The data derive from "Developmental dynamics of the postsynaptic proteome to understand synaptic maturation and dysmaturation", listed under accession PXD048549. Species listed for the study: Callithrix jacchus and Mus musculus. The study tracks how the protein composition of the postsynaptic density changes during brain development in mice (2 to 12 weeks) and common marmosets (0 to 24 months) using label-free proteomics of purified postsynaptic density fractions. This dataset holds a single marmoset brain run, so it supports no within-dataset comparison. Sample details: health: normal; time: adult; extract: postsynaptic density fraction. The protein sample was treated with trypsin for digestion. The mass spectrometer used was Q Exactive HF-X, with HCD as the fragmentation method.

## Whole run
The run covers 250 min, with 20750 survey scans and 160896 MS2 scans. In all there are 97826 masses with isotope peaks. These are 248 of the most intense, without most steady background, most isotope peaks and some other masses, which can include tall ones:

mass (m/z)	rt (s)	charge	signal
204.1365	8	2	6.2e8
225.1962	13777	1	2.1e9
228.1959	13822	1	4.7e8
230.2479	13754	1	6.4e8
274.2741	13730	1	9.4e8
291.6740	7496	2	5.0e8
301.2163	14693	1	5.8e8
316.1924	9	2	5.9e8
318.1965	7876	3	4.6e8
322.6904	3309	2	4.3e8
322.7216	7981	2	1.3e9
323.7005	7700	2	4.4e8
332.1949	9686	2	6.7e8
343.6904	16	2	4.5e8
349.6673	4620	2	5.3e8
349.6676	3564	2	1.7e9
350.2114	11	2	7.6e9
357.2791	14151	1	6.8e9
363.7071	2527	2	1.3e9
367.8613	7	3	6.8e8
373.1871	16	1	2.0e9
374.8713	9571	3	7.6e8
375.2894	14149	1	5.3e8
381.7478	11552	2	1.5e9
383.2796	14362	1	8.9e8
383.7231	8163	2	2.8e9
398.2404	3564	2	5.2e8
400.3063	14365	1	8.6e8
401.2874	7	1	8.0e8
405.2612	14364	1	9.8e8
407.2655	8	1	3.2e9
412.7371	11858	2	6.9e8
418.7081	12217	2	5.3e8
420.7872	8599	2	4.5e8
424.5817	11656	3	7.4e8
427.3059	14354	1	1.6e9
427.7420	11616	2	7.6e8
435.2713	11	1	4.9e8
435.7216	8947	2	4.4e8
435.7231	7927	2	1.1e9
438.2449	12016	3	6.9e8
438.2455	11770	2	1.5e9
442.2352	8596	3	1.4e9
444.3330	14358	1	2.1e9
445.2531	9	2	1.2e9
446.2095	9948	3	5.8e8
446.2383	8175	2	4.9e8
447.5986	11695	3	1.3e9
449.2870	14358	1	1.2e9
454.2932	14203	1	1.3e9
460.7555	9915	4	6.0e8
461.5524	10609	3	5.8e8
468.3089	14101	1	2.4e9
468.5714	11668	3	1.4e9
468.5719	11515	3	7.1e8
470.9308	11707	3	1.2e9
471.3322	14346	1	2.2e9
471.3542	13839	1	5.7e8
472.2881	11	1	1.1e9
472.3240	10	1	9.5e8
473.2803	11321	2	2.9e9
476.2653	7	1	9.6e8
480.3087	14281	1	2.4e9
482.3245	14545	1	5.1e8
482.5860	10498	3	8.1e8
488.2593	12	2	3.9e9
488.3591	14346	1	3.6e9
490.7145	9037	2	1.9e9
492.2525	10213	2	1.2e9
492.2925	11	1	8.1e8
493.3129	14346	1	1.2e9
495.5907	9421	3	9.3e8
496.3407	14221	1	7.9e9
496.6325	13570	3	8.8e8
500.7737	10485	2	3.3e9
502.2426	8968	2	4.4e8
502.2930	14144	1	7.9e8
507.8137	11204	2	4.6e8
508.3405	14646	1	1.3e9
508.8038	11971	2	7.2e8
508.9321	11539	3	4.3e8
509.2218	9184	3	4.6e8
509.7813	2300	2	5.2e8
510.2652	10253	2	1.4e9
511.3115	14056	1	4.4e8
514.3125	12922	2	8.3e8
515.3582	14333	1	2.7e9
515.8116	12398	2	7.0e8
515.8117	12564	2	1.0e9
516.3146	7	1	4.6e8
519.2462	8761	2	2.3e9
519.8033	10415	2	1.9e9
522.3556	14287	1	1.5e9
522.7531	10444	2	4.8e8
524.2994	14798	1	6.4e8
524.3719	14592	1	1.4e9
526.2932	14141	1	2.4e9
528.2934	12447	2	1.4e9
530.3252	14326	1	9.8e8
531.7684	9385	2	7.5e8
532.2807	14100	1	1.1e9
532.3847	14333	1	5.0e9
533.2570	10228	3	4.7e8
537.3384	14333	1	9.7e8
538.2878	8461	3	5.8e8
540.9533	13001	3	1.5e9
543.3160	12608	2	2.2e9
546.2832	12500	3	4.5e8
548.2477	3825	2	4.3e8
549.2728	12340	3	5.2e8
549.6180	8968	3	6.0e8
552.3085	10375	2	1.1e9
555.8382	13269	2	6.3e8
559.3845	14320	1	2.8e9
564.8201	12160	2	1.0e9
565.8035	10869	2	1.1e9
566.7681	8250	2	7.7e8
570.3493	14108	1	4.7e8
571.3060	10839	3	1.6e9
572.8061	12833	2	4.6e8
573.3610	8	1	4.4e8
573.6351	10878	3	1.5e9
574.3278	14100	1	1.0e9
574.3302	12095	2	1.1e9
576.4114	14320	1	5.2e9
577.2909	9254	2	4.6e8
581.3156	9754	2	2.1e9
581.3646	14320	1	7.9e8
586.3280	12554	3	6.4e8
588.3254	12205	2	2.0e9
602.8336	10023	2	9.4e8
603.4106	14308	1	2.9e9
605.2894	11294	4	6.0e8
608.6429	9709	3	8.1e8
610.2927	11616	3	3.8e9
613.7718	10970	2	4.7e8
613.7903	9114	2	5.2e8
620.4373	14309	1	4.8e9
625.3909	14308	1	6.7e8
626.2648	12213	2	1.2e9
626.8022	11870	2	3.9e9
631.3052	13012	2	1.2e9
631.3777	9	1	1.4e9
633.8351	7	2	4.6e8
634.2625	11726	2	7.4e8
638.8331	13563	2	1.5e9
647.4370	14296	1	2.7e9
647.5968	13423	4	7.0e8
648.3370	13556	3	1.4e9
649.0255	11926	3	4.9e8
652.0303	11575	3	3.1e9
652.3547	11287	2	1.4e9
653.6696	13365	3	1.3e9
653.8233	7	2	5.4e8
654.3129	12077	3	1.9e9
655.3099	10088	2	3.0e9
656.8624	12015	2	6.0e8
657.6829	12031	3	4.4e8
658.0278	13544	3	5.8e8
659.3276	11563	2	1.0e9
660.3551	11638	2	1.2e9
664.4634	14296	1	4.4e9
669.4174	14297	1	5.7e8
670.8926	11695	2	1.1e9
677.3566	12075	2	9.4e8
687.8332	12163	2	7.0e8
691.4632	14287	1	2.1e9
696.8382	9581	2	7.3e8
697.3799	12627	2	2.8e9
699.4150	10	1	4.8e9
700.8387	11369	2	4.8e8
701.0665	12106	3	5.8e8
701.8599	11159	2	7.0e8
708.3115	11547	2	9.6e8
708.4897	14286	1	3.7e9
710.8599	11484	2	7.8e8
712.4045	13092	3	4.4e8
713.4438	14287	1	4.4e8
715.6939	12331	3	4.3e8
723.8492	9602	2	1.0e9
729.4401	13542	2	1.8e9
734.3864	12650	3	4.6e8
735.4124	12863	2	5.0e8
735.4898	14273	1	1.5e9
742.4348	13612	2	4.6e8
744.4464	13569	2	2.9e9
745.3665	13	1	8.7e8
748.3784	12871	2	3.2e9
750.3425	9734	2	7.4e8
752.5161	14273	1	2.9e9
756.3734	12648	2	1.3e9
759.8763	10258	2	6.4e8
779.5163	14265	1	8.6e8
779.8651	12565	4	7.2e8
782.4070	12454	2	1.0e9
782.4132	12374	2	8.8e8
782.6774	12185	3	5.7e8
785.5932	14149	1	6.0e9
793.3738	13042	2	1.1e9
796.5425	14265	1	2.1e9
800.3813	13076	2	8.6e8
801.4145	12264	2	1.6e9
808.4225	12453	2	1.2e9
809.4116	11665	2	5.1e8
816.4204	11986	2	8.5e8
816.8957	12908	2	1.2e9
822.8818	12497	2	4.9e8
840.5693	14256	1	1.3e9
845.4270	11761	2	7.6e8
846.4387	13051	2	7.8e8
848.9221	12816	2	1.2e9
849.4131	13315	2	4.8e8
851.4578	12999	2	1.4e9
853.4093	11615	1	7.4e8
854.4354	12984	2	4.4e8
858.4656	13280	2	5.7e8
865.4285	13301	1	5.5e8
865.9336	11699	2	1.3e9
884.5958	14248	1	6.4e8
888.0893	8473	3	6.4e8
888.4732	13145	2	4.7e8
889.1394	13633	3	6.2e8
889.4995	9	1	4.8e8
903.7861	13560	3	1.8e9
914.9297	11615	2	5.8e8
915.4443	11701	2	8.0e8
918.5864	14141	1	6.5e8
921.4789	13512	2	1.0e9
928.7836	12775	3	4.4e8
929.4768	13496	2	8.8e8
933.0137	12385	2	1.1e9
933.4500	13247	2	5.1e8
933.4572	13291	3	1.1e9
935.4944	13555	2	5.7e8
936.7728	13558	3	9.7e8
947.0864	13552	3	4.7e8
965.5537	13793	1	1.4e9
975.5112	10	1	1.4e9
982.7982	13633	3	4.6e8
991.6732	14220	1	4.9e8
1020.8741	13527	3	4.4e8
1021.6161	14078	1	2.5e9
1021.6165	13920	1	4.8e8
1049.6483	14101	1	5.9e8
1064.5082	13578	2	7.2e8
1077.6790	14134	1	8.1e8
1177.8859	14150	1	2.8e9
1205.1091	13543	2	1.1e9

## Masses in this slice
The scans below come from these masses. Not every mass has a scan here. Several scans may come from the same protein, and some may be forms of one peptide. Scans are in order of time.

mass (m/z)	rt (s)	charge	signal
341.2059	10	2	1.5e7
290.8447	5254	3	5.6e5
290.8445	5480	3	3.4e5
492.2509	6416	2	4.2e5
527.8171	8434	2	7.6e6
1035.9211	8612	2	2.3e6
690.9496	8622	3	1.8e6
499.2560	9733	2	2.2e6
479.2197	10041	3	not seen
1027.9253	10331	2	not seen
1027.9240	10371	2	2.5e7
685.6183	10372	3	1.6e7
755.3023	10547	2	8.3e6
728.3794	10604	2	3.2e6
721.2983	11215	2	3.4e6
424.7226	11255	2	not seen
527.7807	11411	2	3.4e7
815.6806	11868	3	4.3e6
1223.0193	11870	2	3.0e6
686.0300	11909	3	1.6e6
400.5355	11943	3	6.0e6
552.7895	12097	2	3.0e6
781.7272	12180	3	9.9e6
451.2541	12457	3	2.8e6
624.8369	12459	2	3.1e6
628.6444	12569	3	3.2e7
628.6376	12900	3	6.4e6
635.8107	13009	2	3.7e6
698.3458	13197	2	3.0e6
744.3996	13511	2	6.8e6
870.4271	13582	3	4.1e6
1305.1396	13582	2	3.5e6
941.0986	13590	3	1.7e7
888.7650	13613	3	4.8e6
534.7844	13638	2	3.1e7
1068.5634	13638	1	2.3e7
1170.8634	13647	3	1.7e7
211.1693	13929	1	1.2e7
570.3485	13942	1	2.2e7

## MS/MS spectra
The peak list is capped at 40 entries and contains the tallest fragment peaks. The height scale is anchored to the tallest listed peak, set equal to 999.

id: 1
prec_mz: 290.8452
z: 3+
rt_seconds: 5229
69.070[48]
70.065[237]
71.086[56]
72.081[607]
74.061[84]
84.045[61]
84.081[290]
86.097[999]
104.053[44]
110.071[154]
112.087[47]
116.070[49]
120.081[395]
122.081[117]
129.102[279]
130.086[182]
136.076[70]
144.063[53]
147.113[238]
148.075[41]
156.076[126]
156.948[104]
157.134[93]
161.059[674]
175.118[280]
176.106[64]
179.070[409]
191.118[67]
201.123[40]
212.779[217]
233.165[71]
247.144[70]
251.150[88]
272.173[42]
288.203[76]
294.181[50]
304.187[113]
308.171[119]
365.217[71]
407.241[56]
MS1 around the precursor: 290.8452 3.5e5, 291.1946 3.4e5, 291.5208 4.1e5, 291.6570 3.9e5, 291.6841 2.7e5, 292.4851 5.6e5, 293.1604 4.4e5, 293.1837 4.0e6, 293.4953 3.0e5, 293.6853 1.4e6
Proposed peptides: {"IHGVVAFK": "99%"}
From: Neurexin-1 (Nrxn1, Q9CS84, Mus musculus)
Peak annotations: [(72.081, "imm(V)"), (74.061, "y(1)^2"), (84.081, "imm(K-NH3)"), (86.097, "imm(L/I)"), (110.071, "imm(H)"), (120.081, "imm(F)"), (129.102, "y(1)-H2O"), (130.086, "y(1)-NH3"), (147.113, "y(1)"), (251.150, "b(2)"), (294.181, "y(2)"), (308.171, "b(3)"), (365.217, "y(3)"), (407.241, "b(4)")]

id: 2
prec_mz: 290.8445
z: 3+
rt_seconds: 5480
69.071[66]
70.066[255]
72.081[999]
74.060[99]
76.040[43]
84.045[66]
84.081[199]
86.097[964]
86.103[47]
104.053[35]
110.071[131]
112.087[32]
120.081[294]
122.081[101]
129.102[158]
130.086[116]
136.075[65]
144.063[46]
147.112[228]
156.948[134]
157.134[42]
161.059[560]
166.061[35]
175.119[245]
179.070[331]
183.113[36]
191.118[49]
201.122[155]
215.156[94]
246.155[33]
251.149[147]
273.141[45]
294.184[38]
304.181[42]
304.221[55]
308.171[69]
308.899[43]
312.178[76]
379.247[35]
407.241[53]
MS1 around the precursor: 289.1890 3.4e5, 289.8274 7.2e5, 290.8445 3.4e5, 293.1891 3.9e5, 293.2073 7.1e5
The same precursor as scan 1, but 4 min later. Shared peaks include that scan's b(2), b(3), b(4), y(1), y(1)^2 and y(2).
Proposed peptides: {"IHGVVAFK": "98%"}
From: Neurexin-1 (Nrxn1, Q9CS84, Mus musculus)
Peak annotations: [(72.081, "imm(V)"), (74.060, "y(1)^2"), (84.081, "imm(K-NH3)"), (86.097, "imm(L/I)"), (110.071, "imm(H)"), (120.081, "imm(F)"), (129.102, "y(1)-H2O"), (130.086, "y(1)-NH3"), (147.112, "y(1)"), (183.113, "y(3)^2"), (251.149, "b(2)"), (294.184, "y(2)"), (308.171, "b(3)"), (379.247, "a(4)"), (407.241, "b(4)")]

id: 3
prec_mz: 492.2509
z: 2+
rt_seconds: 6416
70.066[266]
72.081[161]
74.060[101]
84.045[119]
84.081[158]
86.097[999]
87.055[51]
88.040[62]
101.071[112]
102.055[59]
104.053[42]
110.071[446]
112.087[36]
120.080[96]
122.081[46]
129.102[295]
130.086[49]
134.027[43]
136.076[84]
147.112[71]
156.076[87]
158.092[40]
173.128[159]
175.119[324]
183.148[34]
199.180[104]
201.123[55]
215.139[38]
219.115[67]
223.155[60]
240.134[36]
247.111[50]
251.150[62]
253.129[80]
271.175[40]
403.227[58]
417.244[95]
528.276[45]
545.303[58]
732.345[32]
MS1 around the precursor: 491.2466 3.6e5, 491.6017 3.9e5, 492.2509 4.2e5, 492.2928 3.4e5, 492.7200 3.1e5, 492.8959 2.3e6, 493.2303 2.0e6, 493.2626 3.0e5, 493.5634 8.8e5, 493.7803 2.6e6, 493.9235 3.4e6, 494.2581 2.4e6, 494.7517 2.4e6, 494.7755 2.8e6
Proposed peptides: none found

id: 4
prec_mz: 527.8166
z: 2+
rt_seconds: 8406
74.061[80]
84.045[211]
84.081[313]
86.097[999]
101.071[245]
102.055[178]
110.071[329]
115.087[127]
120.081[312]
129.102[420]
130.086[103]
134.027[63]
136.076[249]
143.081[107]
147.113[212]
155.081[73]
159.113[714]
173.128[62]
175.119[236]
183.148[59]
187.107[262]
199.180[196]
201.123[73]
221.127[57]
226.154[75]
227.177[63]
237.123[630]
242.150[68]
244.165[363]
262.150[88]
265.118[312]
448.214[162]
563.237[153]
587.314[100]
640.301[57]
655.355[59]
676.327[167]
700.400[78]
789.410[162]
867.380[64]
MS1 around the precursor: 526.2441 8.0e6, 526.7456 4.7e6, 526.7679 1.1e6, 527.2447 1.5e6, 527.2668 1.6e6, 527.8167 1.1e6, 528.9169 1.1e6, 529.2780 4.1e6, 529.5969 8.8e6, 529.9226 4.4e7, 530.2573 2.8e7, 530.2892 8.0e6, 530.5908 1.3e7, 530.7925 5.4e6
Proposed peptides: {"ILQLGPQGTK": "90%"}
From: Ankyrin 3 (ANK3, F6REG7)
Peak annotations: [(74.061, "imm(T)"), (84.045, "imm(Q-NH3)"), (84.081, "imm(K-NH3)"), (86.097, "imm(L/I)"), (101.071, "imm(Q)"), (129.102, "y(1)-H2O"), (130.086, "y(1)-NH3"), (147.113, "y(1)"), (199.180, "a(2)"), (227.177, "b(2)"), (587.314, "y(6)"), (700.400, "y(7)")]

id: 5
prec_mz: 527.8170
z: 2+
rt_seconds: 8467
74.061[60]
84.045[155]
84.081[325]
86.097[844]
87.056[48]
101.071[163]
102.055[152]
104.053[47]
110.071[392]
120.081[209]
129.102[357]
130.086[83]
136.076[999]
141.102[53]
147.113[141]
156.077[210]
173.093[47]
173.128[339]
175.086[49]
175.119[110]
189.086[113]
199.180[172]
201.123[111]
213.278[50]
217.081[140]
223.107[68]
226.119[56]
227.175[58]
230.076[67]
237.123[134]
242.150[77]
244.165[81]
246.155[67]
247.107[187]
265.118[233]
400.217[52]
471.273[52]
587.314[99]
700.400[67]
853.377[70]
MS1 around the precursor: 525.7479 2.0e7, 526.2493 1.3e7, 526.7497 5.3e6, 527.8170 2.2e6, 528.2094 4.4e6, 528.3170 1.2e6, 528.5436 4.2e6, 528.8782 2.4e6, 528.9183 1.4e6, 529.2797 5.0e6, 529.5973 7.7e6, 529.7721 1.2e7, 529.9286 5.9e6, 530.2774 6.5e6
The same precursor as scan 4. The peaks in common include scan 4's b(2), y(1), y(6) and y(7).
Proposed peptides: {"ILQLGPQGTK": "99%"}
From: Ankyrin 3 (ANK3, F6REG7)
Peak annotations: [(74.061, "imm(T)"), (84.045, "imm(Q-NH3)"), (84.081, "imm(K-NH3)"), (86.097, "imm(L/I)"), (101.071, "imm(Q)"), (129.102, "y(1)-H2O"), (130.086, "y(1)-NH3"), (147.113, "y(1)"), (199.180, "a(2)"), (227.175, "b(2)"), (471.273, "y(9)^2"), (587.314, "y(6)"), (700.400, "y(7)")]

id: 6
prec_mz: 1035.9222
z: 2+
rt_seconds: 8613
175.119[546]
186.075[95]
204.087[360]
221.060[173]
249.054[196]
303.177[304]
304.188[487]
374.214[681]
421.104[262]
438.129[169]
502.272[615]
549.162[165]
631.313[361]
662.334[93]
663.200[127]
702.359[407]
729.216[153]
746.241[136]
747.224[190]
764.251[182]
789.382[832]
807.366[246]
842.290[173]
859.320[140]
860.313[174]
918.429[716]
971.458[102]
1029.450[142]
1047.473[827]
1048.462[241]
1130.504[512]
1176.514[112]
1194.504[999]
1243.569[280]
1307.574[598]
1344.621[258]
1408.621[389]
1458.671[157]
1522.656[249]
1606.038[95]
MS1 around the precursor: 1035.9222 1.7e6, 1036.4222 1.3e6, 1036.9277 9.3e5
Proposed peptides: {"SC[Carboxymethyl]GDQNTLM[Oxidation]EESAEQAQR": "99%"}
From: Dynamin-1 (DNM1, A0A2R8P1W5)
Peak annotations: [(175.119, "y(1)"), (221.060, "a(2)"), (249.054, "b(2)"), (303.177, "y(2)"), (374.214, "y(3)"), (421.104, "b(4)"), (502.272, "y(4)"), (549.162, "b(5)"), (631.313, "y(5)"), (663.200, "b(6)"), (702.359, "y(6)"), (746.241, "b(7)-H2O"), (747.224, "b(7)-NH3"), (764.251, "b(7)"), (789.382, "y(7)"), (859.320, "b(8)-H2O"), (860.313, "b(8)-NH3"), (918.429, "y(8)"), (1029.450, "y(9)-H2O"), (1047.473, "y(9)"), (1130.504, "y(10)-CH4SO"), (1194.504, "y(10)"), (1307.574, "y(11)"), (1408.621, "y(12)"), (1458.671, "y(13)-CH4SO"), (1522.656, "y(13)")]

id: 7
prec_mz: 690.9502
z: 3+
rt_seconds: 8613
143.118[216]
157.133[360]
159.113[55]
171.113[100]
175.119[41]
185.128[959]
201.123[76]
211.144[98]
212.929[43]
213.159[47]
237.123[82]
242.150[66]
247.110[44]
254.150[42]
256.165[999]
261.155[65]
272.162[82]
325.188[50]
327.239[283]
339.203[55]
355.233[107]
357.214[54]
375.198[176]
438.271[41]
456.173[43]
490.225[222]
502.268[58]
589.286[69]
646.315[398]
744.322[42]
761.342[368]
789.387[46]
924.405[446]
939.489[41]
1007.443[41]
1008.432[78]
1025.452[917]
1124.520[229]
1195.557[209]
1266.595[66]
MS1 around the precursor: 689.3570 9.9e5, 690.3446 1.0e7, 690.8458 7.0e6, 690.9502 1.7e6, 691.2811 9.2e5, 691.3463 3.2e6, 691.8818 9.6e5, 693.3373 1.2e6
Proposed peptides: {"SC[Carboxymethyl]GDQNTLM[Oxidation]EESAEQAQR": "35%"}
From: Dynamin-1 (DNM1, A0A2R8P1W5), if the peptide is right
Peak annotations: [(175.119, "y(1)"), (502.268, "y(4)"), (789.387, "y(7)")]

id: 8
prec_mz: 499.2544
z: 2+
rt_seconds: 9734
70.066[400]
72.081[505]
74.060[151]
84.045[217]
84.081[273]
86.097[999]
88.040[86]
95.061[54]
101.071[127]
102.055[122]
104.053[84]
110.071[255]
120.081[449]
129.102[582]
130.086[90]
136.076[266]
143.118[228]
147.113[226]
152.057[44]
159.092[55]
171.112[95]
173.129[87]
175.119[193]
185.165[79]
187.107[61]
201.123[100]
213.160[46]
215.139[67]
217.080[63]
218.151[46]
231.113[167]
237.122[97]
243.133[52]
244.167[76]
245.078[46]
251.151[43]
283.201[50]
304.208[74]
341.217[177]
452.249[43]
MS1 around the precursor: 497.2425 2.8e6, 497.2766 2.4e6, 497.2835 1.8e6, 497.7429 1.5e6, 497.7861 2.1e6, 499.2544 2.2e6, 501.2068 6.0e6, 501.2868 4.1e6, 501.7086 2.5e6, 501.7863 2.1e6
Proposed peptides: {"AVTC[Carboxymethyl]IAFSK": "65%"}
From: Echinoderm microtubule-associated protein-like 1 (Eml1, Q05BC3, Mus musculus), if the peptide is right
Peak annotations: [(72.081, "imm(V)"), (74.060, "imm(T)"), (84.081, "imm(K-NH3)"), (86.097, "imm(L/I)"), (120.081, "imm(F)"), (129.102, "y(1)-H2O"), (130.086, "y(1)-NH3"), (143.118, "a(2)"), (147.113, "y(1)"), (171.112, "b(2)"), (244.167, "a(3)"), (452.249, "y(4)")]

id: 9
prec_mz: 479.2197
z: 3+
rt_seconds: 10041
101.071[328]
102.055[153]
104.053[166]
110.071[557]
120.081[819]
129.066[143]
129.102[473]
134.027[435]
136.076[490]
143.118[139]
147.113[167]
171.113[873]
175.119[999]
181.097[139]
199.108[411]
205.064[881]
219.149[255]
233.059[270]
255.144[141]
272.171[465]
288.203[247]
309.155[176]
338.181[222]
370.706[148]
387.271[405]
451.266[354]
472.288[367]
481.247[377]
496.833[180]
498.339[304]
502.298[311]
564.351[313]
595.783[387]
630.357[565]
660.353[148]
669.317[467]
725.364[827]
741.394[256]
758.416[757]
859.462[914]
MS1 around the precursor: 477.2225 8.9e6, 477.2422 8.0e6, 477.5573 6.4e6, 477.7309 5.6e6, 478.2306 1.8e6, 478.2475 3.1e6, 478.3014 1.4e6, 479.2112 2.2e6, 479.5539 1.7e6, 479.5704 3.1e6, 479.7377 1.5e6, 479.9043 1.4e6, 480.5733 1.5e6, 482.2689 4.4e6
Proposed peptides: {"HFQTTC[Carboxymethyl]GMSLPR": "90%"}
From: Rho GTPase-activating protein 21 (ARHGAP21, U3C5Q6)
Peak annotations: [(101.071, "imm(Q)"), (104.053, "imm(M)"), (110.071, "imm(H)"), (120.081, "imm(F)"), (175.119, "y(1)"), (255.144, "y(2)-NH3"), (272.171, "y(2)"), (472.288, "y(4)"), (660.353, "y(6)")]

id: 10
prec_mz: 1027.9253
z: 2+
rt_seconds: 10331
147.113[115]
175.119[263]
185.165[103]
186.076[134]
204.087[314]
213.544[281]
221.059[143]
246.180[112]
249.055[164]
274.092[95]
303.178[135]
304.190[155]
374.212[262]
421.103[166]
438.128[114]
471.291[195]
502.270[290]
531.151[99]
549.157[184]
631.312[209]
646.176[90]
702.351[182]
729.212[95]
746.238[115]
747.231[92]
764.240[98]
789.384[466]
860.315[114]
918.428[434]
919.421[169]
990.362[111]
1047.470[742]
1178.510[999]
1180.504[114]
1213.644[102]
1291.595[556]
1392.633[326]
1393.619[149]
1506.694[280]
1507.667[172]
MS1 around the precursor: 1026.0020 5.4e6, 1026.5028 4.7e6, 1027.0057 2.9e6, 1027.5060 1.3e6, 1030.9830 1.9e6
Compared with scan 6, this peptide measures about 15.99 Da lighter. Shared peaks include scan 6's y(2), y(3), y(4), y(5), y(6), y(7), y(8) and y(9). Shifted by that mass: that scan's y(10) to 1178.510, y(11) to 1291.595, y(12) to 1392.633, y(13) to 1506.694.
Proposed peptides: {"SC[Carboxymethyl]GDQNTLMEESAEQAQR": "99%"}
From: Dynamin-1 (DNM1, A0A2R8P1W5)
Peak annotations: [(175.119, "y(1)"), (221.059, "a(2)"), (249.055, "b(2)"), (303.178, "y(2)"), (374.212, "y(3)"), (421.103, "b(4)"), (502.270, "y(4)"), (531.151, "b(5)-H2O"), (549.157, "b(5)"), (631.312, "y(5)"), (646.176, "b(6)-NH3"), (702.351, "y(6)"), (746.238, "b(7)-H2O"), (747.231, "b(7)-NH3"), (764.240, "b(7)"), (789.384, "y(7)"), (860.315, "b(8)-NH3"), (918.428, "y(8)"), (990.362, "b(9)-H2O"), (1047.470, "y(9)"), (1178.510, "y(10)"), (1291.595, "y(11)"), (1392.633, "y(12)"), (1506.694, "y(13)")]

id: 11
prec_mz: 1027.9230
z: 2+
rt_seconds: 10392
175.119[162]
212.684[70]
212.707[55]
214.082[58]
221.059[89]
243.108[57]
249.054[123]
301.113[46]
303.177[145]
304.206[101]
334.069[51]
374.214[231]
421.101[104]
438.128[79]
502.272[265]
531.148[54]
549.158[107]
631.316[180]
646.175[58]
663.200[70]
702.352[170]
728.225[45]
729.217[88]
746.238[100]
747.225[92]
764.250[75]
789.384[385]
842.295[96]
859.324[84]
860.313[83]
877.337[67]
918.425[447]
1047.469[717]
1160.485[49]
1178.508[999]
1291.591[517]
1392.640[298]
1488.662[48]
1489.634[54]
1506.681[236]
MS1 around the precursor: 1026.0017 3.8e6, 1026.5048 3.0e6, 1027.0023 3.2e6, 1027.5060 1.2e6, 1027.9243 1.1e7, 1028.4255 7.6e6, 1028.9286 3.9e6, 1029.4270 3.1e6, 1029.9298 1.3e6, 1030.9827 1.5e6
Same precursor as scan 10. Recurring here: scan 10's y(6), y(7), y(8), y(9), y(10), y(11), y(12) and y(13).
Proposed peptides: {"SC[Carboxymethyl]GDQNTLMEESAEQAQR": "99%"}
From: Dynamin-1 (DNM1, A0A2R8P1W5)
Peak annotations: [(175.119, "y(1)"), (221.059, "a(2)"), (243.108, "internal-QN"), (249.054, "b(2)"), (301.113, "internal-GDQ"), (303.177, "y(2)"), (334.069, "internal-C[Carboxymethyl]GD"), (374.214, "y(3)"), (421.101, "b(4)"), (502.272, "y(4)"), (531.148, "b(5)-H2O"), (549.158, "b(5)"), (631.316, "y(5)"), (646.175, "b(6)-NH3"), (663.200, "b(6)"), (702.352, "y(6)"), (746.238, "b(7)-H2O"), (747.225, "b(7)-NH3"), (764.250, "b(7)"), (789.384, "y(7)"), (859.324, "b(8)-H2O"), (860.313, "b(8)-NH3"), (877.337, "b(8)"), (918.425, "y(8)"), (1047.469, "y(9)"), (1178.508, "y(10)"), (1291.591, "y(11)"), (1392.640, "y(12)"), (1488.662, "y(13)-H2O"), (1506.681, "y(13)")]

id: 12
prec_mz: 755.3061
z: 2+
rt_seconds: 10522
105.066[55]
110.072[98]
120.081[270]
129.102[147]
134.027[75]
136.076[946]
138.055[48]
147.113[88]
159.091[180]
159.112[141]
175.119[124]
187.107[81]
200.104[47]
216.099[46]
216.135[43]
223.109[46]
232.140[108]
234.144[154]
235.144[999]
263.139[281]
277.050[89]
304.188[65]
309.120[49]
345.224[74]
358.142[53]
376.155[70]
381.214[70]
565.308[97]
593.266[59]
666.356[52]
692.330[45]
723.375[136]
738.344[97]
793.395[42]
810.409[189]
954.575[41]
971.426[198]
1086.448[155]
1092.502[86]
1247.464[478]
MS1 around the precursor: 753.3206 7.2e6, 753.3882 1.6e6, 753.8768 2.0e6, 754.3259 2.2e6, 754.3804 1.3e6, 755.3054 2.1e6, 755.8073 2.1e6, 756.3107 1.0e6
Proposed peptides: {"YVC[Carboxymethyl]DC[Carboxymethyl]SGTGYLGR": "99%"}
From: Neurexin-1 (Nrxn1, Q9CS84, Mus musculus)
Peak annotations: [(136.076, "imm(Y)"), (175.119, "y(1)"), (216.099, "internal-GTG"), (232.140, "y(2)"), (235.144, "a(2)"), (263.139, "b(2)"), (277.050, "internal-C[Carboxymethyl]D"), (345.224, "y(3)"), (565.308, "y(5)"), (666.356, "y(6)"), (723.375, "y(7)"), (810.409, "y(8)"), (971.426, "y(9)"), (1086.448, "y(10)"), (1247.464, "y(11)")]

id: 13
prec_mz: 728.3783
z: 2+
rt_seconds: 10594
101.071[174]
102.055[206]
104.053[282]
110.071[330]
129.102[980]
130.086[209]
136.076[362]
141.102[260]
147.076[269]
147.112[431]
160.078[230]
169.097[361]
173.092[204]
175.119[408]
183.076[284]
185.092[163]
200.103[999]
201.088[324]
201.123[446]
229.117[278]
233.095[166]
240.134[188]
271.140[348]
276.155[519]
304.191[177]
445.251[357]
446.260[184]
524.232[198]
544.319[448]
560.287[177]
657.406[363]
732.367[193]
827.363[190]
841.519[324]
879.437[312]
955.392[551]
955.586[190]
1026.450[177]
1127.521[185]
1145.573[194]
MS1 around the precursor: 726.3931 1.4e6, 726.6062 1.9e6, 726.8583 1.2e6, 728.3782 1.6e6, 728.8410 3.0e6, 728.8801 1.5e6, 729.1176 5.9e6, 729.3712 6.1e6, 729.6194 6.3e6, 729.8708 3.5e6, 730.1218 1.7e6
Proposed peptides: {"AENDANIAIVGNVR": "99%"}
From: Neurexin-1 (Nrxn1, Q9CS84, Mus musculus)
Peak annotations: [(102.055, "imm(E)"), (173.092, "a(2)"), (175.119, "y(1)"), (183.076, "b(2)-H2O"), (201.088, "b(2)"), (271.140, "internal-VGN"), (445.251, "y(4)"), (544.319, "y(5)"), (657.406, "y(6)"), (841.519, "y(8)")]

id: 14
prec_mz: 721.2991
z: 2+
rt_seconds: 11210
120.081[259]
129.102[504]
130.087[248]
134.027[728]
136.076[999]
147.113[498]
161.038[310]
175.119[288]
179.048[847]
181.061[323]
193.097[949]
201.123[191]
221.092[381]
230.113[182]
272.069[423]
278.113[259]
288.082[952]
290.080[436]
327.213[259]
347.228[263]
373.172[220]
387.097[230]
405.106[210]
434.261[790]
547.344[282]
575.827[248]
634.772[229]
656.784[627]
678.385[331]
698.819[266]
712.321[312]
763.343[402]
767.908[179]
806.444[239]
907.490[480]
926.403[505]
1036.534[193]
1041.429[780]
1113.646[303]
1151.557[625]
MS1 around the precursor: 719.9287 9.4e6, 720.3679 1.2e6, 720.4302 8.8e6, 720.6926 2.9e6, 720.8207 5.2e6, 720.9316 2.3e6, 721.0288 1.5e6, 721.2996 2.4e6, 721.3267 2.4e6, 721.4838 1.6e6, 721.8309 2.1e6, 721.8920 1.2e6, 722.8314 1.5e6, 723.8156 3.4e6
Proposed peptides: {"N[Deamidated]GDIDYC[Carboxymethyl]ELNAR": "85%"}
From: Neurexin-1 (Nrxn1, Q9CS84, Mus musculus)
Peak annotations: [(136.076, "imm(Y)"), (175.119, "y(1)"), (288.082, "b(3)"), (373.172, "y(6)-H2O^2"), (763.343, "y(6)"), (926.403, "y(7)"), (1041.429, "y(8)")]

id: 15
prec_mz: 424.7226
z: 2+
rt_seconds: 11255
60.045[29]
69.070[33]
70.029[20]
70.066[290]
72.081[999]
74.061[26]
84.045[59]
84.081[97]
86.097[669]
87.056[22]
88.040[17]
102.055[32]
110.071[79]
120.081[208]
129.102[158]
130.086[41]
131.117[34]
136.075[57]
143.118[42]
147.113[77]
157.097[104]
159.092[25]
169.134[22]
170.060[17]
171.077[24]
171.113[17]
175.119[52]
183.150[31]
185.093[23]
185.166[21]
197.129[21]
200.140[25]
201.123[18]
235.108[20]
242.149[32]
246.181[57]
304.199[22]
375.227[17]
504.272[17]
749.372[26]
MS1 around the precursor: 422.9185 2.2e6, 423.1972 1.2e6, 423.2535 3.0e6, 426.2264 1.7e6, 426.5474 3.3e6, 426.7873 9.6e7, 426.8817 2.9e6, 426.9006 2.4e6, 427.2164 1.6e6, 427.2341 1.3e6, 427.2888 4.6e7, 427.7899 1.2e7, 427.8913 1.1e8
Proposed peptides: {"VGSLEESK": "25%", "SEKEEVK": "15%"}
Another sequence also explains some of the peaks.
From: non-specific serine/threonine protein kinase (Gm5157, A0A087WRH8, Mus musculus), if the peptide is right
Peak annotations, assuming the first: [(60.045, "imm(S)"), (72.081, "imm(V)"), (84.045, "imm(E-H2O)"), (84.081, "imm(K-NH3)"), (86.097, "imm(L/I)"), (102.055, "imm(E)"), (129.102, "a(2)"), (130.086, "y(1)-NH3"), (147.113, "y(1)"), (157.097, "b(2)"), (201.123, "internal-SL"), (749.372, "y(7)")]

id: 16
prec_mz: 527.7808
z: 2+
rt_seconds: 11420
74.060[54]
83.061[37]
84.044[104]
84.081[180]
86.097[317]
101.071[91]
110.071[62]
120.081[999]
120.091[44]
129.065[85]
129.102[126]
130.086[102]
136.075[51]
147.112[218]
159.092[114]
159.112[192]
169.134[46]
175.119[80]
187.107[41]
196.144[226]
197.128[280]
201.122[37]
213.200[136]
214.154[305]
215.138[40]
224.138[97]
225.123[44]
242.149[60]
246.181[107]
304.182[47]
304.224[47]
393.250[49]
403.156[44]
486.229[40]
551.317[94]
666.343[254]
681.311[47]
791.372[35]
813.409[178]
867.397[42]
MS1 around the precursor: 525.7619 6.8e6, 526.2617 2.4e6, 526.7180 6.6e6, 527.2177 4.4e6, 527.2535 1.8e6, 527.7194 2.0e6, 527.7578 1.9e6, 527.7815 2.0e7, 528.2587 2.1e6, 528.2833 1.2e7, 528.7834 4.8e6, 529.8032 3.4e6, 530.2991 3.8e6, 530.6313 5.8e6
Proposed peptides: no confident match

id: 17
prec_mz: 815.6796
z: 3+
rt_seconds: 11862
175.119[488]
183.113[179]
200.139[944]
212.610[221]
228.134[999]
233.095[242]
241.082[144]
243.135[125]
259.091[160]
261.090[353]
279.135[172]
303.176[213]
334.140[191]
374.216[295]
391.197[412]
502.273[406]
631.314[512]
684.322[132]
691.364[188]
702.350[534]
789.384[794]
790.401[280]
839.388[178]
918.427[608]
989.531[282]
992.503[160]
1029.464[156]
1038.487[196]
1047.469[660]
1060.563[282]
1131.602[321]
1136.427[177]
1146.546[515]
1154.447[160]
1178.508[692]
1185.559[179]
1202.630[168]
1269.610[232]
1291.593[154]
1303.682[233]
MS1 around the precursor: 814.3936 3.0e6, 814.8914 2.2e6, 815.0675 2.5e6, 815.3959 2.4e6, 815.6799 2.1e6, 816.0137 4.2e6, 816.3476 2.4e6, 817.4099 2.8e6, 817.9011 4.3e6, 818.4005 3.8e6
Compared with scan 10, this peptide measures about 390.18 Da heavier. The peaks in common include that scan's y(4), y(5), y(6), y(7), y(8), y(9), y(10) and y(11). Shifted by that mass: that scan's b(7) to 1154.447 (b(10) here).
Proposed peptides: {"NLYSC[Carboxymethyl]GDQNTLMEESAEQAQR": "99%"}
From: Dynamin-1 (DNM1, A0A2R8P1W5)
Peak annotations: [(175.119, "y(1)"), (200.139, "a(2)"), (228.134, "b(2)"), (233.095, "internal-ME-CO"), (241.082, "internal-EE-H2O"), (259.091, "internal-EE"), (261.090, "internal-ME"), (303.176, "y(2)"), (374.216, "y(3)"), (391.197, "b(3)"), (502.273, "y(4)"), (631.314, "y(5)"), (702.350, "y(6)"), (789.384, "y(7)"), (918.427, "y(8)"), (1029.464, "y(9)-H2O"), (1047.469, "y(9)"), (1136.427, "b(10)-H2O"), (1154.447, "b(10)"), (1178.508, "y(10)"), (1291.593, "y(11)")]

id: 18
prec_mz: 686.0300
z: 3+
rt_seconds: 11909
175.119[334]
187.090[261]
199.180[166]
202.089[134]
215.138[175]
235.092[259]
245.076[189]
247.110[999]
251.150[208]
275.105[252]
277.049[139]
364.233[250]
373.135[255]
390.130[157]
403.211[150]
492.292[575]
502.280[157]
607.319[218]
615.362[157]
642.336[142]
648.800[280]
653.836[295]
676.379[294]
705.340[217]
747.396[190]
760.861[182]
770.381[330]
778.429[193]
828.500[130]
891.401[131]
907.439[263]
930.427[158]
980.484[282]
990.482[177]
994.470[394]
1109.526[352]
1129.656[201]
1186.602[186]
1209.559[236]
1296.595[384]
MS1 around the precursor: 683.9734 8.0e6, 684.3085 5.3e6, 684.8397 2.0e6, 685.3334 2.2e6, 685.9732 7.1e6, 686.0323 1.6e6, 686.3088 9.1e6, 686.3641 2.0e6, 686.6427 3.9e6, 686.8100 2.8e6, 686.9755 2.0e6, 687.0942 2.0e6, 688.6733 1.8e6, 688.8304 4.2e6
Proposed peptides: {"LHLPTNPPPVNEGESLVSR": "90%"}
From: Ankyrin 3 (ANK3, F6REG7)
Peak annotations: [(175.119, "y(1)"), (251.150, "b(2)"), (364.233, "b(3)"), (642.336, "y(12)^2"), (676.379, "b(6)"), (747.396, "y(7)"), (990.482, "y(9)"), (1186.602, "y(11)")]
Apparently also in the isolation window: LC[Carboxymethyl]DEQLSSQSHYDFGLR, 3+, precursor 685.98. Ions: b(2) 275.105, b(3) 390.130, y(4) 492.292, y(5) 607.319, y(6) 770.381, y(7) 907.439, y(8) 994.470, y(10) 1209.559, y(11) 1296.595

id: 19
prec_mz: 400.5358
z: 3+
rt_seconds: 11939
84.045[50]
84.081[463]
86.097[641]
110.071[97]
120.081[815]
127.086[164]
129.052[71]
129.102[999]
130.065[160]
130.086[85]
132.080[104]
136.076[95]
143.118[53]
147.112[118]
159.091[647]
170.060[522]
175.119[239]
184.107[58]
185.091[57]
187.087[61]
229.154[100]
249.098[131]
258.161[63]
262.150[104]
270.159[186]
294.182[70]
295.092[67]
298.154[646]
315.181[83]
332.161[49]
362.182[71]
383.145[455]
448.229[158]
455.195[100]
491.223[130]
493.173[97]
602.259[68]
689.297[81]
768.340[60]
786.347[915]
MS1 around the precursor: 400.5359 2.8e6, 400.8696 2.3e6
Proposed peptides: {"VWKPSFC[Carboxymethyl]FK": "99%"}
From: Synaptopodin (Synpo, Q8CC35, Mus musculus)
Peak annotations: [(84.081, "imm(K-NH3)"), (120.081, "imm(F)"), (129.102, "y(1)-H2O"), (130.086, "y(1)-NH3"), (147.112, "y(1)"), (159.091, "imm(W)"), (258.161, "a(2)"), (294.182, "y(2)"), (332.161, "internal-PSF"), (455.195, "y(3)"), (493.173, "internal-PSFC[Carboxymethyl]"), (602.259, "y(4)"), (689.297, "y(5)"), (768.340, "y(6)-H2O"), (786.347, "y(6)")]

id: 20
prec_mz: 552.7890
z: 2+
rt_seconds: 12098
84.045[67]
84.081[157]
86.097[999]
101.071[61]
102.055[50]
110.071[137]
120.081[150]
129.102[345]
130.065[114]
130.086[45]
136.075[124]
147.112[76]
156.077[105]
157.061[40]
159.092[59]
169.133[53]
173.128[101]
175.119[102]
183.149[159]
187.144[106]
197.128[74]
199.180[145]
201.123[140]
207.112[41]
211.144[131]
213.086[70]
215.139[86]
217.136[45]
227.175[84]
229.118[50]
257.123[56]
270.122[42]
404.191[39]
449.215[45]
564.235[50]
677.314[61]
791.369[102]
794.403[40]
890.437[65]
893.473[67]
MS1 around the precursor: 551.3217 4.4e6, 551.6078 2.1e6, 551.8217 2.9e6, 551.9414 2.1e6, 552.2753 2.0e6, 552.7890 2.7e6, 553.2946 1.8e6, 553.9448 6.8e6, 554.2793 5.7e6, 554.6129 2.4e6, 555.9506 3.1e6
Proposed peptides: {"LTVNLDC[Carboxymethyl]IR": "70%", "LTVNLDC[Carboxymethyl]LR": "30%"}
The sequence fits with Ile and with Leu.
From: Neurexin-1 (Nrxn1, Q9CS84, Mus musculus) (or a close relative)
Peak annotations, assuming the first: [(86.097, "imm(L/I)"), (175.119, "y(1)"), (187.144, "a(2)"), (197.128, "b(2)-H2O"), (215.139, "b(2)"), (449.215, "y(3)"), (564.235, "y(4)"), (791.369, "y(6)"), (890.437, "y(7)")]

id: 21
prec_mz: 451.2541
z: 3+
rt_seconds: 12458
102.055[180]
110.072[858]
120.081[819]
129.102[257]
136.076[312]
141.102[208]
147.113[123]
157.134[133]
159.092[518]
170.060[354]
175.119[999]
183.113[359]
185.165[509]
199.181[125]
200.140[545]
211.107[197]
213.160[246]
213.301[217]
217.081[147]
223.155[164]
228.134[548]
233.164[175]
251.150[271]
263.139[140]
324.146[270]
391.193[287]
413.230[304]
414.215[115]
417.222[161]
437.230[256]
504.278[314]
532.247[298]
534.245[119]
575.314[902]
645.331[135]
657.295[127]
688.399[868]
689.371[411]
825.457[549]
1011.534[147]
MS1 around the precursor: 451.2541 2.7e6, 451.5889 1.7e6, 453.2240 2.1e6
Proposed peptides: {"INLWHLAITDR": "99%"}
From: Serine/threonine-protein phosphatase 2A 55 kDa regulatory subunit B gamma isoform (Ppp2r2c, Q8BG02, Mus musculus)
Peak annotations: [(110.072, "imm(H)"), (159.092, "imm(W)"), (175.119, "y(1)"), (200.140, "a(2)"), (211.107, "b(2)-NH3"), (217.081, "internal-TD"), (223.155, "internal-HL-CO"), (228.134, "b(2)"), (251.150, "internal-HL"), (324.146, "internal-WH"), (391.193, "y(3)"), (413.230, "y(7)^2"), (414.215, "internal-NLW"), (437.230, "internal-LWH"), (504.278, "y(4)"), (575.314, "y(5)"), (688.399, "y(6)"), (825.457, "y(7)"), (1011.534, "y(8)")]

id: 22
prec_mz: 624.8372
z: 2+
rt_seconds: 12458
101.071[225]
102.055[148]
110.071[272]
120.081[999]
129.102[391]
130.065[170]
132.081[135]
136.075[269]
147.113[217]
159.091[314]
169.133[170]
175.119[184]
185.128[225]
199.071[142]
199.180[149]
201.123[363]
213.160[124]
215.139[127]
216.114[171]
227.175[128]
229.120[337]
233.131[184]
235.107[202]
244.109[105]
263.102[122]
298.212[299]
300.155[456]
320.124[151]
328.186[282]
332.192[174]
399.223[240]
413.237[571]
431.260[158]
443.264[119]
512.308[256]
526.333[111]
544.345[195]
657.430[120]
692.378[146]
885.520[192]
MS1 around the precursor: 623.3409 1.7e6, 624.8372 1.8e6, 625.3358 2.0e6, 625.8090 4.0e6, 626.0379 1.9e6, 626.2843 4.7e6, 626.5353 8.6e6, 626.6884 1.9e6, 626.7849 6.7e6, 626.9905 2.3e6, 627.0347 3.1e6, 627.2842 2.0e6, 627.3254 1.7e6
Proposed peptides: {"ESFPMILVANK": "99%"}
From: Muscle RAS oncogene homolog (MRAS, F7GYC8)
Peak annotations: [(102.055, "a(1)"), (120.081, "imm(F)"), (129.102, "y(1)-H2O"), (147.113, "y(1)"), (199.071, "b(2)-H2O"), (332.192, "y(3)"), (431.260, "y(4)"), (443.264, "y(8)^2"), (544.345, "y(5)"), (657.430, "y(6)"), (885.520, "y(8)")]

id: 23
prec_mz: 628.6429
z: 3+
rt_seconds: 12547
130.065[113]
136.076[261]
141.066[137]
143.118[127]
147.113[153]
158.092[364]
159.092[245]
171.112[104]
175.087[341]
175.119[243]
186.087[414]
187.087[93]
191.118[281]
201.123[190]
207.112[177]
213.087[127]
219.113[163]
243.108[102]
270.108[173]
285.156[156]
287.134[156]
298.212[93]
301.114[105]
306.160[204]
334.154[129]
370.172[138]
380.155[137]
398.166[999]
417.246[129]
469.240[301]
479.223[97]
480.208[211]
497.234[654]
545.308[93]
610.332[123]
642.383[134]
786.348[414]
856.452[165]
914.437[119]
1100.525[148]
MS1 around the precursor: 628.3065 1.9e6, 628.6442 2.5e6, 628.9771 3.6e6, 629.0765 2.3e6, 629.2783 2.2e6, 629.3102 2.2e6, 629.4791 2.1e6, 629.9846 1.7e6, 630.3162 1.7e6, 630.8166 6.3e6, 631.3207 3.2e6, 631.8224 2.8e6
Proposed peptides: {"NAGIEAQVWKPSFC[Carboxymethyl]FK selected as M+1": "90%"}
From: Synaptopodin (Synpo, Q8CC35, Mus musculus)
Peak annotations: [(147.113, "y(1)"), (158.092, "a(2)"), (159.092, "imm(W)"), (186.087, "b(2)"), (243.108, "b(3)"), (786.348, "y(6)"), (914.437, "y(7)"), (1100.525, "y(8)")]

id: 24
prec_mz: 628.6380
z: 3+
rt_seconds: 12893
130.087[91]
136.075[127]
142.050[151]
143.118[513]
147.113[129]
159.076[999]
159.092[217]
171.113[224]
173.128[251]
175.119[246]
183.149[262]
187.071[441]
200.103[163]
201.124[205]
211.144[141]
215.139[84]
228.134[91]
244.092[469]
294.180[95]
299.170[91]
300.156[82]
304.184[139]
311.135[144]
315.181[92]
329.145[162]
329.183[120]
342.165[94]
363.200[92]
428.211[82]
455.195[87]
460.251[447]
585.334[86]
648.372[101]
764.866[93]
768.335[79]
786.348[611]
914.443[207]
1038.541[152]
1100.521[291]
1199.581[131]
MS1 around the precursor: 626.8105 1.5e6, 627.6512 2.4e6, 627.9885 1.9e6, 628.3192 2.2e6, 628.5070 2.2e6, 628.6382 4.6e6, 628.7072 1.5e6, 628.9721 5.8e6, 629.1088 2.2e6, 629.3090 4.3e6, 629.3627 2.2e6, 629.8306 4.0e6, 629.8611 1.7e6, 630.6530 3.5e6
Relative to scan 19, the neutral mass is about 684.31 Da heavier. The peaks in common include that scan's y(1), y(2), y(3) and y(6).
Proposed peptides: {"N[Deamidated]AGIEAQVWKPSFC[Carboxymethyl]FK": "95%"}
From: Synaptopodin (Synpo, Q8CC35, Mus musculus)
Peak annotations: [(130.087, "y(1)-NH3"), (143.118, "internal-GI-CO"), (147.113, "y(1)"), (159.076, "a(2)"), (159.092, "imm(W)"), (171.113, "internal-GI"), (187.071, "b(2)"), (200.103, "internal-AQ"), (228.134, "internal-QV"), (244.092, "b(3)"), (294.180, "y(2)"), (299.170, "internal-AQV"), (300.156, "internal-GIE"), (311.135, "internal-EAQ-H2O"), (315.181, "internal-WK"), (329.145, "internal-EAQ"), (428.211, "internal-EAQV"), (455.195, "y(3)"), (460.251, "internal-KPSF"), (768.335, "y(6)-H2O"), (786.348, "y(6)"), (914.443, "y(7)"), (1100.521, "y(8)"), (1199.581, "y(9)")]

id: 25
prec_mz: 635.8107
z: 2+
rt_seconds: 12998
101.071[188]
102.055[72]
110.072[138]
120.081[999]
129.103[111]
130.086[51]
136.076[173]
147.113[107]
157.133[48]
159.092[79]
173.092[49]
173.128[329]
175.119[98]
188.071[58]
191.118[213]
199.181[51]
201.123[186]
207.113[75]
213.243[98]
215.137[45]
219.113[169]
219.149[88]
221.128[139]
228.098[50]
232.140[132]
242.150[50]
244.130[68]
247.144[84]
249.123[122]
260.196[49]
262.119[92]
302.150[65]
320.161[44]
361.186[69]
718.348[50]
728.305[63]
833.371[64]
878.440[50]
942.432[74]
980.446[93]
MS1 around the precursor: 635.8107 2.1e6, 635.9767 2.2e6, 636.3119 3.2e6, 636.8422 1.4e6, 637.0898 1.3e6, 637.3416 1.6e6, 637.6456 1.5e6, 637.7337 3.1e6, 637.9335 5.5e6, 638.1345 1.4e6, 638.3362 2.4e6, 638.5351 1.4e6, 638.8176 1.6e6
Proposed peptides: {"SLQTIC[Carboxymethyl]SWFK": "85%", "ASSFADMMGILK": "5%"}
Another sequence also explains some of the peaks.
From: Ufm1-specific protease 2 (UFSP2, A0A5F4VSY6)
Peak annotations, assuming the first: [(101.071, "imm(Q)"), (120.081, "imm(F)"), (129.103, "y(1)-H2O"), (130.086, "y(1)-NH3"), (147.113, "y(1)"), (159.092, "imm(W)"), (173.128, "a(2)"), (201.123, "b(2)"), (728.305, "y(5)"), (942.432, "y(7)")]
Apparently also in the isolation window: FATFVFNVFDENKDGR, 3+, precursor 635.97. Ions: y(1) 175.119, b(2) 219.113, y(2) 232.140, b(3) 320.161, y(6) 718.348, y(7) 833.371, y(8) 980.446

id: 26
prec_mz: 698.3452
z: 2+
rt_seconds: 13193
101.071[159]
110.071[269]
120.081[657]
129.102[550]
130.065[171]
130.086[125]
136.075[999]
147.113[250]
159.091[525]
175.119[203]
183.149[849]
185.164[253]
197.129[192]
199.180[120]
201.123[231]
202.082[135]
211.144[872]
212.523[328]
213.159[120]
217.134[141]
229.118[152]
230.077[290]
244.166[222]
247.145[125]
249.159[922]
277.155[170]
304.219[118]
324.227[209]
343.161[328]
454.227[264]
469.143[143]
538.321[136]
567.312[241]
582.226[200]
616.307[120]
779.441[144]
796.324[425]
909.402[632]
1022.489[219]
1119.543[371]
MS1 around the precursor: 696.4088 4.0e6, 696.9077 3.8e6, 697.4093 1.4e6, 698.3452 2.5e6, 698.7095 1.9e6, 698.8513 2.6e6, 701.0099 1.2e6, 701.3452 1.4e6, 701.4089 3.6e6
Proposed peptides: {"YIPLIVDIC[Carboxymethyl]C[Carboxymethyl]K": "90%"}
From: Rho GTPase-activating protein 21 (ARHGAP21, U3C5Q6)
Peak annotations: [(129.102, "y(1)-H2O"), (130.086, "y(1)-NH3"), (136.075, "imm(Y)"), (147.113, "y(1)"), (249.159, "a(2)"), (277.155, "b(2)"), (324.227, "internal-IPL"), (469.143, "y(3)"), (538.321, "internal-PLIVD"), (582.226, "y(4)"), (796.324, "y(6)"), (909.402, "y(7)"), (1022.489, "y(8)"), (1119.543, "y(9)")]

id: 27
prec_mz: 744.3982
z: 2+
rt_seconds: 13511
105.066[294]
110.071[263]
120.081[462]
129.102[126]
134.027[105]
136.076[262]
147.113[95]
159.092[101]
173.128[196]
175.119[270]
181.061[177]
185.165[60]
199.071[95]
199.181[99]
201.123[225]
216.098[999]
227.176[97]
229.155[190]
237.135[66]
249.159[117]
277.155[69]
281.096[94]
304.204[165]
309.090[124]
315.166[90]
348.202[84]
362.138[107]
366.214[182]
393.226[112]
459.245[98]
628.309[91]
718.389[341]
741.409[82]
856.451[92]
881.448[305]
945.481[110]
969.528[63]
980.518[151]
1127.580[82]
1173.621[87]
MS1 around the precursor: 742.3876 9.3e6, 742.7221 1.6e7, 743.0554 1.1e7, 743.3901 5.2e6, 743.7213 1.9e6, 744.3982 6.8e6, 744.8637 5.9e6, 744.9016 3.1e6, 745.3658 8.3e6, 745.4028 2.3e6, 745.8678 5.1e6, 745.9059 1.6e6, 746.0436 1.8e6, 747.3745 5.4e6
Proposed peptides: {"SQVGFIDYIVHPL": "99%"}
From: 3',5'-cyclic-AMP phosphodiesterase 4D (Pde4d, Q01063, Mus musculus) (or a close relative)
Peak annotations: [(110.071, "imm(H)"), (120.081, "imm(F)"), (136.076, "imm(Y)"), (199.071, "b(2)-NH3"), (216.098, "b(2)"), (229.155, "y(2)"), (237.135, "internal-VH"), (249.159, "internal-YI-CO"), (277.155, "internal-YI"), (315.166, "b(3)"), (348.202, "y(3)-H2O"), (366.214, "y(3)"), (856.451, "y(7)"), (969.528, "y(8)"), (1173.621, "y(10)")]

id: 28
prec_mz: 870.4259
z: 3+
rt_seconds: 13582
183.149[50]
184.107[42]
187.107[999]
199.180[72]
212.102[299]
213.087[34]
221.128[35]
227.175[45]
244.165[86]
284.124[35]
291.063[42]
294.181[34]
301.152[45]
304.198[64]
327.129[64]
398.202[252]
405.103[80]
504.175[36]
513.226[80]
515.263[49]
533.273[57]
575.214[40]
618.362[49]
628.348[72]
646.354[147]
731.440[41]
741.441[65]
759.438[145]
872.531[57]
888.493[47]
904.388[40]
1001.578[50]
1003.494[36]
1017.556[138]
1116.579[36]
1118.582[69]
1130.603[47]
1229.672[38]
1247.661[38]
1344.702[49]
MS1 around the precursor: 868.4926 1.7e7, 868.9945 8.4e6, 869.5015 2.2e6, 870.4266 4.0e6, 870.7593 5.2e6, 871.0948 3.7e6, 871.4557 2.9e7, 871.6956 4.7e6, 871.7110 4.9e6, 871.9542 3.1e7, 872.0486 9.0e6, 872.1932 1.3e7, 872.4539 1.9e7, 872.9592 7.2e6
Proposed peptides: {"C[Carboxymethyl]ENVATLDPITFETPESFISLPK": "90%"}
From: Neurexin-1 (Nrxn1, Q9CS84, Mus musculus)
Peak annotations: [(244.165, "y(2)"), (291.063, "b(2)"), (405.103, "b(3)"), (504.175, "b(4)"), (575.214, "b(5)"), (904.388, "b(8)"), (1017.556, "y(9)"), (1247.661, "y(11)")]

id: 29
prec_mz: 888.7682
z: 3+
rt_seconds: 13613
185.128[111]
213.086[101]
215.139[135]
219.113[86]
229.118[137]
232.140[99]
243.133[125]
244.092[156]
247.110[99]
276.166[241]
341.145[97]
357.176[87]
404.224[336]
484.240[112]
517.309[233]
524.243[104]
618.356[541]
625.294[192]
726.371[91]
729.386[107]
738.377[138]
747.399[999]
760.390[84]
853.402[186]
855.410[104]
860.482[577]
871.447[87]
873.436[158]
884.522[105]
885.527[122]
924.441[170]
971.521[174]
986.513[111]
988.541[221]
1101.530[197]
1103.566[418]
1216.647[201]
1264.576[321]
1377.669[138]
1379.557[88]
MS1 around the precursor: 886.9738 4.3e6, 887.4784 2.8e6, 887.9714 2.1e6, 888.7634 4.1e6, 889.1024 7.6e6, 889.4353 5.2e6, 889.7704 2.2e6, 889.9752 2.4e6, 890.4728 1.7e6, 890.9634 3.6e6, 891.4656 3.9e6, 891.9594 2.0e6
Proposed peptides: {"LASETLEELDWC[Carboxymethyl]LDQLETLQTR": "90%"}
From: 3',5'-cyclic-AMP phosphodiesterase 4D (Pde4d, Q01063, Mus musculus)
Peak annotations: [(185.128, "b(2)"), (215.139, "internal-TL"), (229.118, "internal-LD"), (243.133, "internal-LE"), (244.092, "internal-DQ"), (276.166, "y(2)"), (357.176, "internal-LDQ"), (404.224, "y(3)"), (484.240, "b(5)-H2O"), (517.309, "y(4)"), (618.356, "y(5)"), (726.371, "b(7)-H2O"), (729.386, "y(6)-H2O"), (747.399, "y(6)"), (855.410, "b(8)-H2O"), (860.482, "y(7)"), (971.521, "y(8)-NH3"), (988.541, "y(8)"), (1101.530, "b(10)"), (1103.566, "y(9)"), (1216.647, "y(10)"), (1377.669, "y(11)")]

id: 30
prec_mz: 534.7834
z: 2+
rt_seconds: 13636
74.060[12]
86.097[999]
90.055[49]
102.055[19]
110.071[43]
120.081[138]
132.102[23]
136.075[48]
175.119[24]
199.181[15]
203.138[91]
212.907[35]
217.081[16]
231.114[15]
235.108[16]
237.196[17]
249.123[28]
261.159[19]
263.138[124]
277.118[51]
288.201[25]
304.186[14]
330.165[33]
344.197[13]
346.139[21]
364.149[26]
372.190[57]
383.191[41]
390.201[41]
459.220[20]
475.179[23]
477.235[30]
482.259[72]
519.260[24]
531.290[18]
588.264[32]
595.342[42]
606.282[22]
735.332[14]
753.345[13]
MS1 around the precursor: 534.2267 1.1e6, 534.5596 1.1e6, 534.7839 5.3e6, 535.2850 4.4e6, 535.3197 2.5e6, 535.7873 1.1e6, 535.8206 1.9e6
Proposed peptides: {"EFIFSELLA": "99%"}
From: Dynamin-1 (DNM1, A0A2R8P1W5)
Peak annotations: [(86.097, "imm(L/I)"), (90.055, "y(1)"), (102.055, "a(1)"), (120.081, "imm(F)"), (203.138, "y(2)"), (217.081, "internal-SE"), (235.108, "internal-FS"), (249.123, "a(2)"), (261.159, "internal-FI"), (277.118, "b(2)"), (330.165, "internal-SEL"), (346.139, "internal-FSE-H2O"), (364.149, "internal-FSE"), (372.190, "b(3)-H2O"), (390.201, "b(3)"), (477.235, "internal-IFSE"), (519.260, "b(4)-H2O"), (735.332, "b(6)-H2O"), (753.345, "b(6)")]

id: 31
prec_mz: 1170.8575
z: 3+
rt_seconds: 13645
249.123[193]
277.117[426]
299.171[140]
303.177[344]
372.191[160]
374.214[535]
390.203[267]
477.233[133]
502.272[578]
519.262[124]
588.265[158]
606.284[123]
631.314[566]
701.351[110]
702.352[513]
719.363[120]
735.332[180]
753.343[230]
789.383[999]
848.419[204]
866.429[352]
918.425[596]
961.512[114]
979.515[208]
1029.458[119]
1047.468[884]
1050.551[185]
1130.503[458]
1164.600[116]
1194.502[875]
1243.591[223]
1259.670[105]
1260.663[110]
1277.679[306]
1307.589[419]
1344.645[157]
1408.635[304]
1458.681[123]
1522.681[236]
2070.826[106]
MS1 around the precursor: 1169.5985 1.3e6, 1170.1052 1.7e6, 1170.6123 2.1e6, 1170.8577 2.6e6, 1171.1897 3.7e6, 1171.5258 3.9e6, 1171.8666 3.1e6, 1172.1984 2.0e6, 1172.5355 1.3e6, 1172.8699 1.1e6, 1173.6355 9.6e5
Relative to scan 6, the neutral mass is about 1439.72 Da heavier. The peaks in common include that scan's y(6), y(7), y(8), y(9), y(10), y(11), y(12) and y(13).
Proposed peptides: {"EFIFSELLANLYSC[Carboxymethyl]GDQNTLM[Oxidation]EESAEQAQR": "99%"}
From: Dynamin-1 (DNM1, A0A2R8P1W5)
Peak annotations: [(249.123, "a(2)"), (277.117, "b(2)"), (299.171, "internal-LAN"), (303.177, "y(2)"), (372.191, "b(3)-H2O"), (374.214, "y(3)"), (390.203, "b(3)"), (477.233, "internal-IFSE"), (502.272, "y(4)"), (519.262, "b(4)-H2O"), (631.314, "y(5)"), (702.352, "y(6)"), (735.332, "b(6)-H2O"), (753.343, "b(6)"), (789.383, "y(7)"), (848.419, "b(7)-H2O"), (866.429, "b(7)"), (918.425, "y(8)"), (979.515, "b(8)"), (1029.458, "y(9)-H2O"), (1047.468, "y(9)"), (1050.551, "b(9)"), (1130.503, "y(10)-CH4SO"), (1164.600, "b(10)"), (1194.502, "y(10)"), (1243.591, "y(11)-CH4SO"), (1259.670, "b(11)-H2O"), (1260.663, "b(11)-H2O M+1"), (1277.679, "b(11)"), (1307.589, "y(11)"), (1344.645, "y(12)-CH4SO"), (1408.635, "y(12)"), (1458.681, "y(13)-CH4SO"), (1522.681, "y(13)"), (2070.826, "y(18)")]

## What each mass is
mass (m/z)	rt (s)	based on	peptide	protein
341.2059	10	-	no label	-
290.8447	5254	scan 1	IHGVVAFK	Nrxn1
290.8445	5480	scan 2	IHGVVAFK	Nrxn1
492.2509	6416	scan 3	no label	-
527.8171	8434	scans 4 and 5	ILQLGPQGTK	ANK3
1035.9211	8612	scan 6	SC[Carboxymethyl]GDQNTLM[Oxidation]EESAEQAQR	DNM1
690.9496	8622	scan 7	SC[Carboxymethyl]GDQNTLM[Oxidation]EESAEQAQR (only a guess)	DNM1, if the peptide is right
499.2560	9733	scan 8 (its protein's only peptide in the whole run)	AVTC[Carboxymethyl]IAFSK (uncertain)	Eml1, if the peptide is right (rests on one peptide)
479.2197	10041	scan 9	HFQTTC[Carboxymethyl]GMSLPR	ARHGAP21
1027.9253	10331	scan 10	SC[Carboxymethyl]GDQNTLMEESAEQAQR	DNM1
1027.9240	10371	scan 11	SC[Carboxymethyl]GDQNTLMEESAEQAQR	DNM1
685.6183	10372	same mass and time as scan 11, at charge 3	SC[Carboxymethyl]GDQNTLMEESAEQAQR	DNM1
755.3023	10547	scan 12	YVC[Carboxymethyl]DC[Carboxymethyl]SGTGYLGR	Nrxn1
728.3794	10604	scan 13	AENDANIAIVGNVR	Nrxn1
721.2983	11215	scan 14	N[Deamidated]GDIDYC[Carboxymethyl]ELNAR	Nrxn1
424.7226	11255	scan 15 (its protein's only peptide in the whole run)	VGSLEESK (only a guess)	non-specific serine/threonine protein kinase (A0A087WRH8), if the peptide is right (rests on one peptide)
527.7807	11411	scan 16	no label	-
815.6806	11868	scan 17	NLYSC[Carboxymethyl]GDQNTLMEESAEQAQR	DNM1
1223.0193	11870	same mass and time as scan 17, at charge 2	NLYSC[Carboxymethyl]GDQNTLMEESAEQAQR	DNM1
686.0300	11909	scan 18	LHLPTNPPPVNEGESLVSR	ANK3
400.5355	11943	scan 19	VWKPSFC[Carboxymethyl]FK	Synpo
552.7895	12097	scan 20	LTVNLDC[Carboxymethyl]IR (I or L uncertain)	Nrxn1 (or a close relative)
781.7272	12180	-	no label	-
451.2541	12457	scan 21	INLWHLAITDR	Ppp2r2c
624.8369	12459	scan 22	ESFPMILVANK	MRAS
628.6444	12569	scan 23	NAGIEAQVWKPSFC[Carboxymethyl]FK selected as M+1	Synpo
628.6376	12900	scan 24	N[Deamidated]AGIEAQVWKPSFC[Carboxymethyl]FK	Synpo
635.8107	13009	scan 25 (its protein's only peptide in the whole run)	SLQTIC[Carboxymethyl]SWFK	UFSP2 (rests on one peptide)
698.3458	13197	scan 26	YIPLIVDIC[Carboxymethyl]C[Carboxymethyl]K	ARHGAP21
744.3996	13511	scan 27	SQVGFIDYIVHPL	Pde4d (or a close relative)
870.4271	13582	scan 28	C[Carboxymethyl]ENVATLDPITFETPESFISLPK	Nrxn1
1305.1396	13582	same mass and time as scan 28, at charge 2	C[Carboxymethyl]ENVATLDPITFETPESFISLPK	Nrxn1
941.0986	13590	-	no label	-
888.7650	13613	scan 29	LASETLEELDWC[Carboxymethyl]LDQLETLQTR	Pde4d
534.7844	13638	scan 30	EFIFSELLA	DNM1
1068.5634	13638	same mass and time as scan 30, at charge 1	EFIFSELLA	DNM1
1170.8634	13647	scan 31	EFIFSELLANLYSC[Carboxymethyl]GDQNTLM[Oxidation]EESAEQAQR	DNM1
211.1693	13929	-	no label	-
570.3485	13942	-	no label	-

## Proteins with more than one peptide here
- Scans 1, 2, 12, 13, 14, 20 and 28: 6 peptides of Neurexin-1 (Nrxn1, Q9CS84, Mus musculus). These scans cover residues 472-502, 705-717, 785-793, 892-903 and 1319-1332 of its 1514 residues. 1 of the peptides could also come from a close relative.
- Scans 4, 5 and 18: 2 peptides of Ankyrin 3 (ANK3, F6REG7). These scans cover residues 925-953 of its 2523 residues.
- Scans 6, 10, 11, 17, 30 and 31: 4 peptides of Dynamin-1 (DNM1, A0A2R8P1W5). These scans cover residues 695-724 of its 868 residues. Scan 7 may belong here too.
- Scans 9 and 26: 2 peptides of Rho GTPase-activating protein 21 (ARHGAP21, U3C5Q6). These scans cover residues 598-609 and 1160-1170 of its 1953 residues.
- Scans 19, 23 and 24: 2 peptides of Synaptopodin (Synpo, Q8CC35, Mus musculus). These scans cover residues 914-929 of its 929 residues.
- Scans 27 and 29: 2 peptides of 3',5'-cyclic-AMP phosphodiesterase 4D (Pde4d, Q01063, Mus musculus). These scans cover residues 215-236 and 609-621 of its 747 residues. 1 of the peptides could also come from a close relative.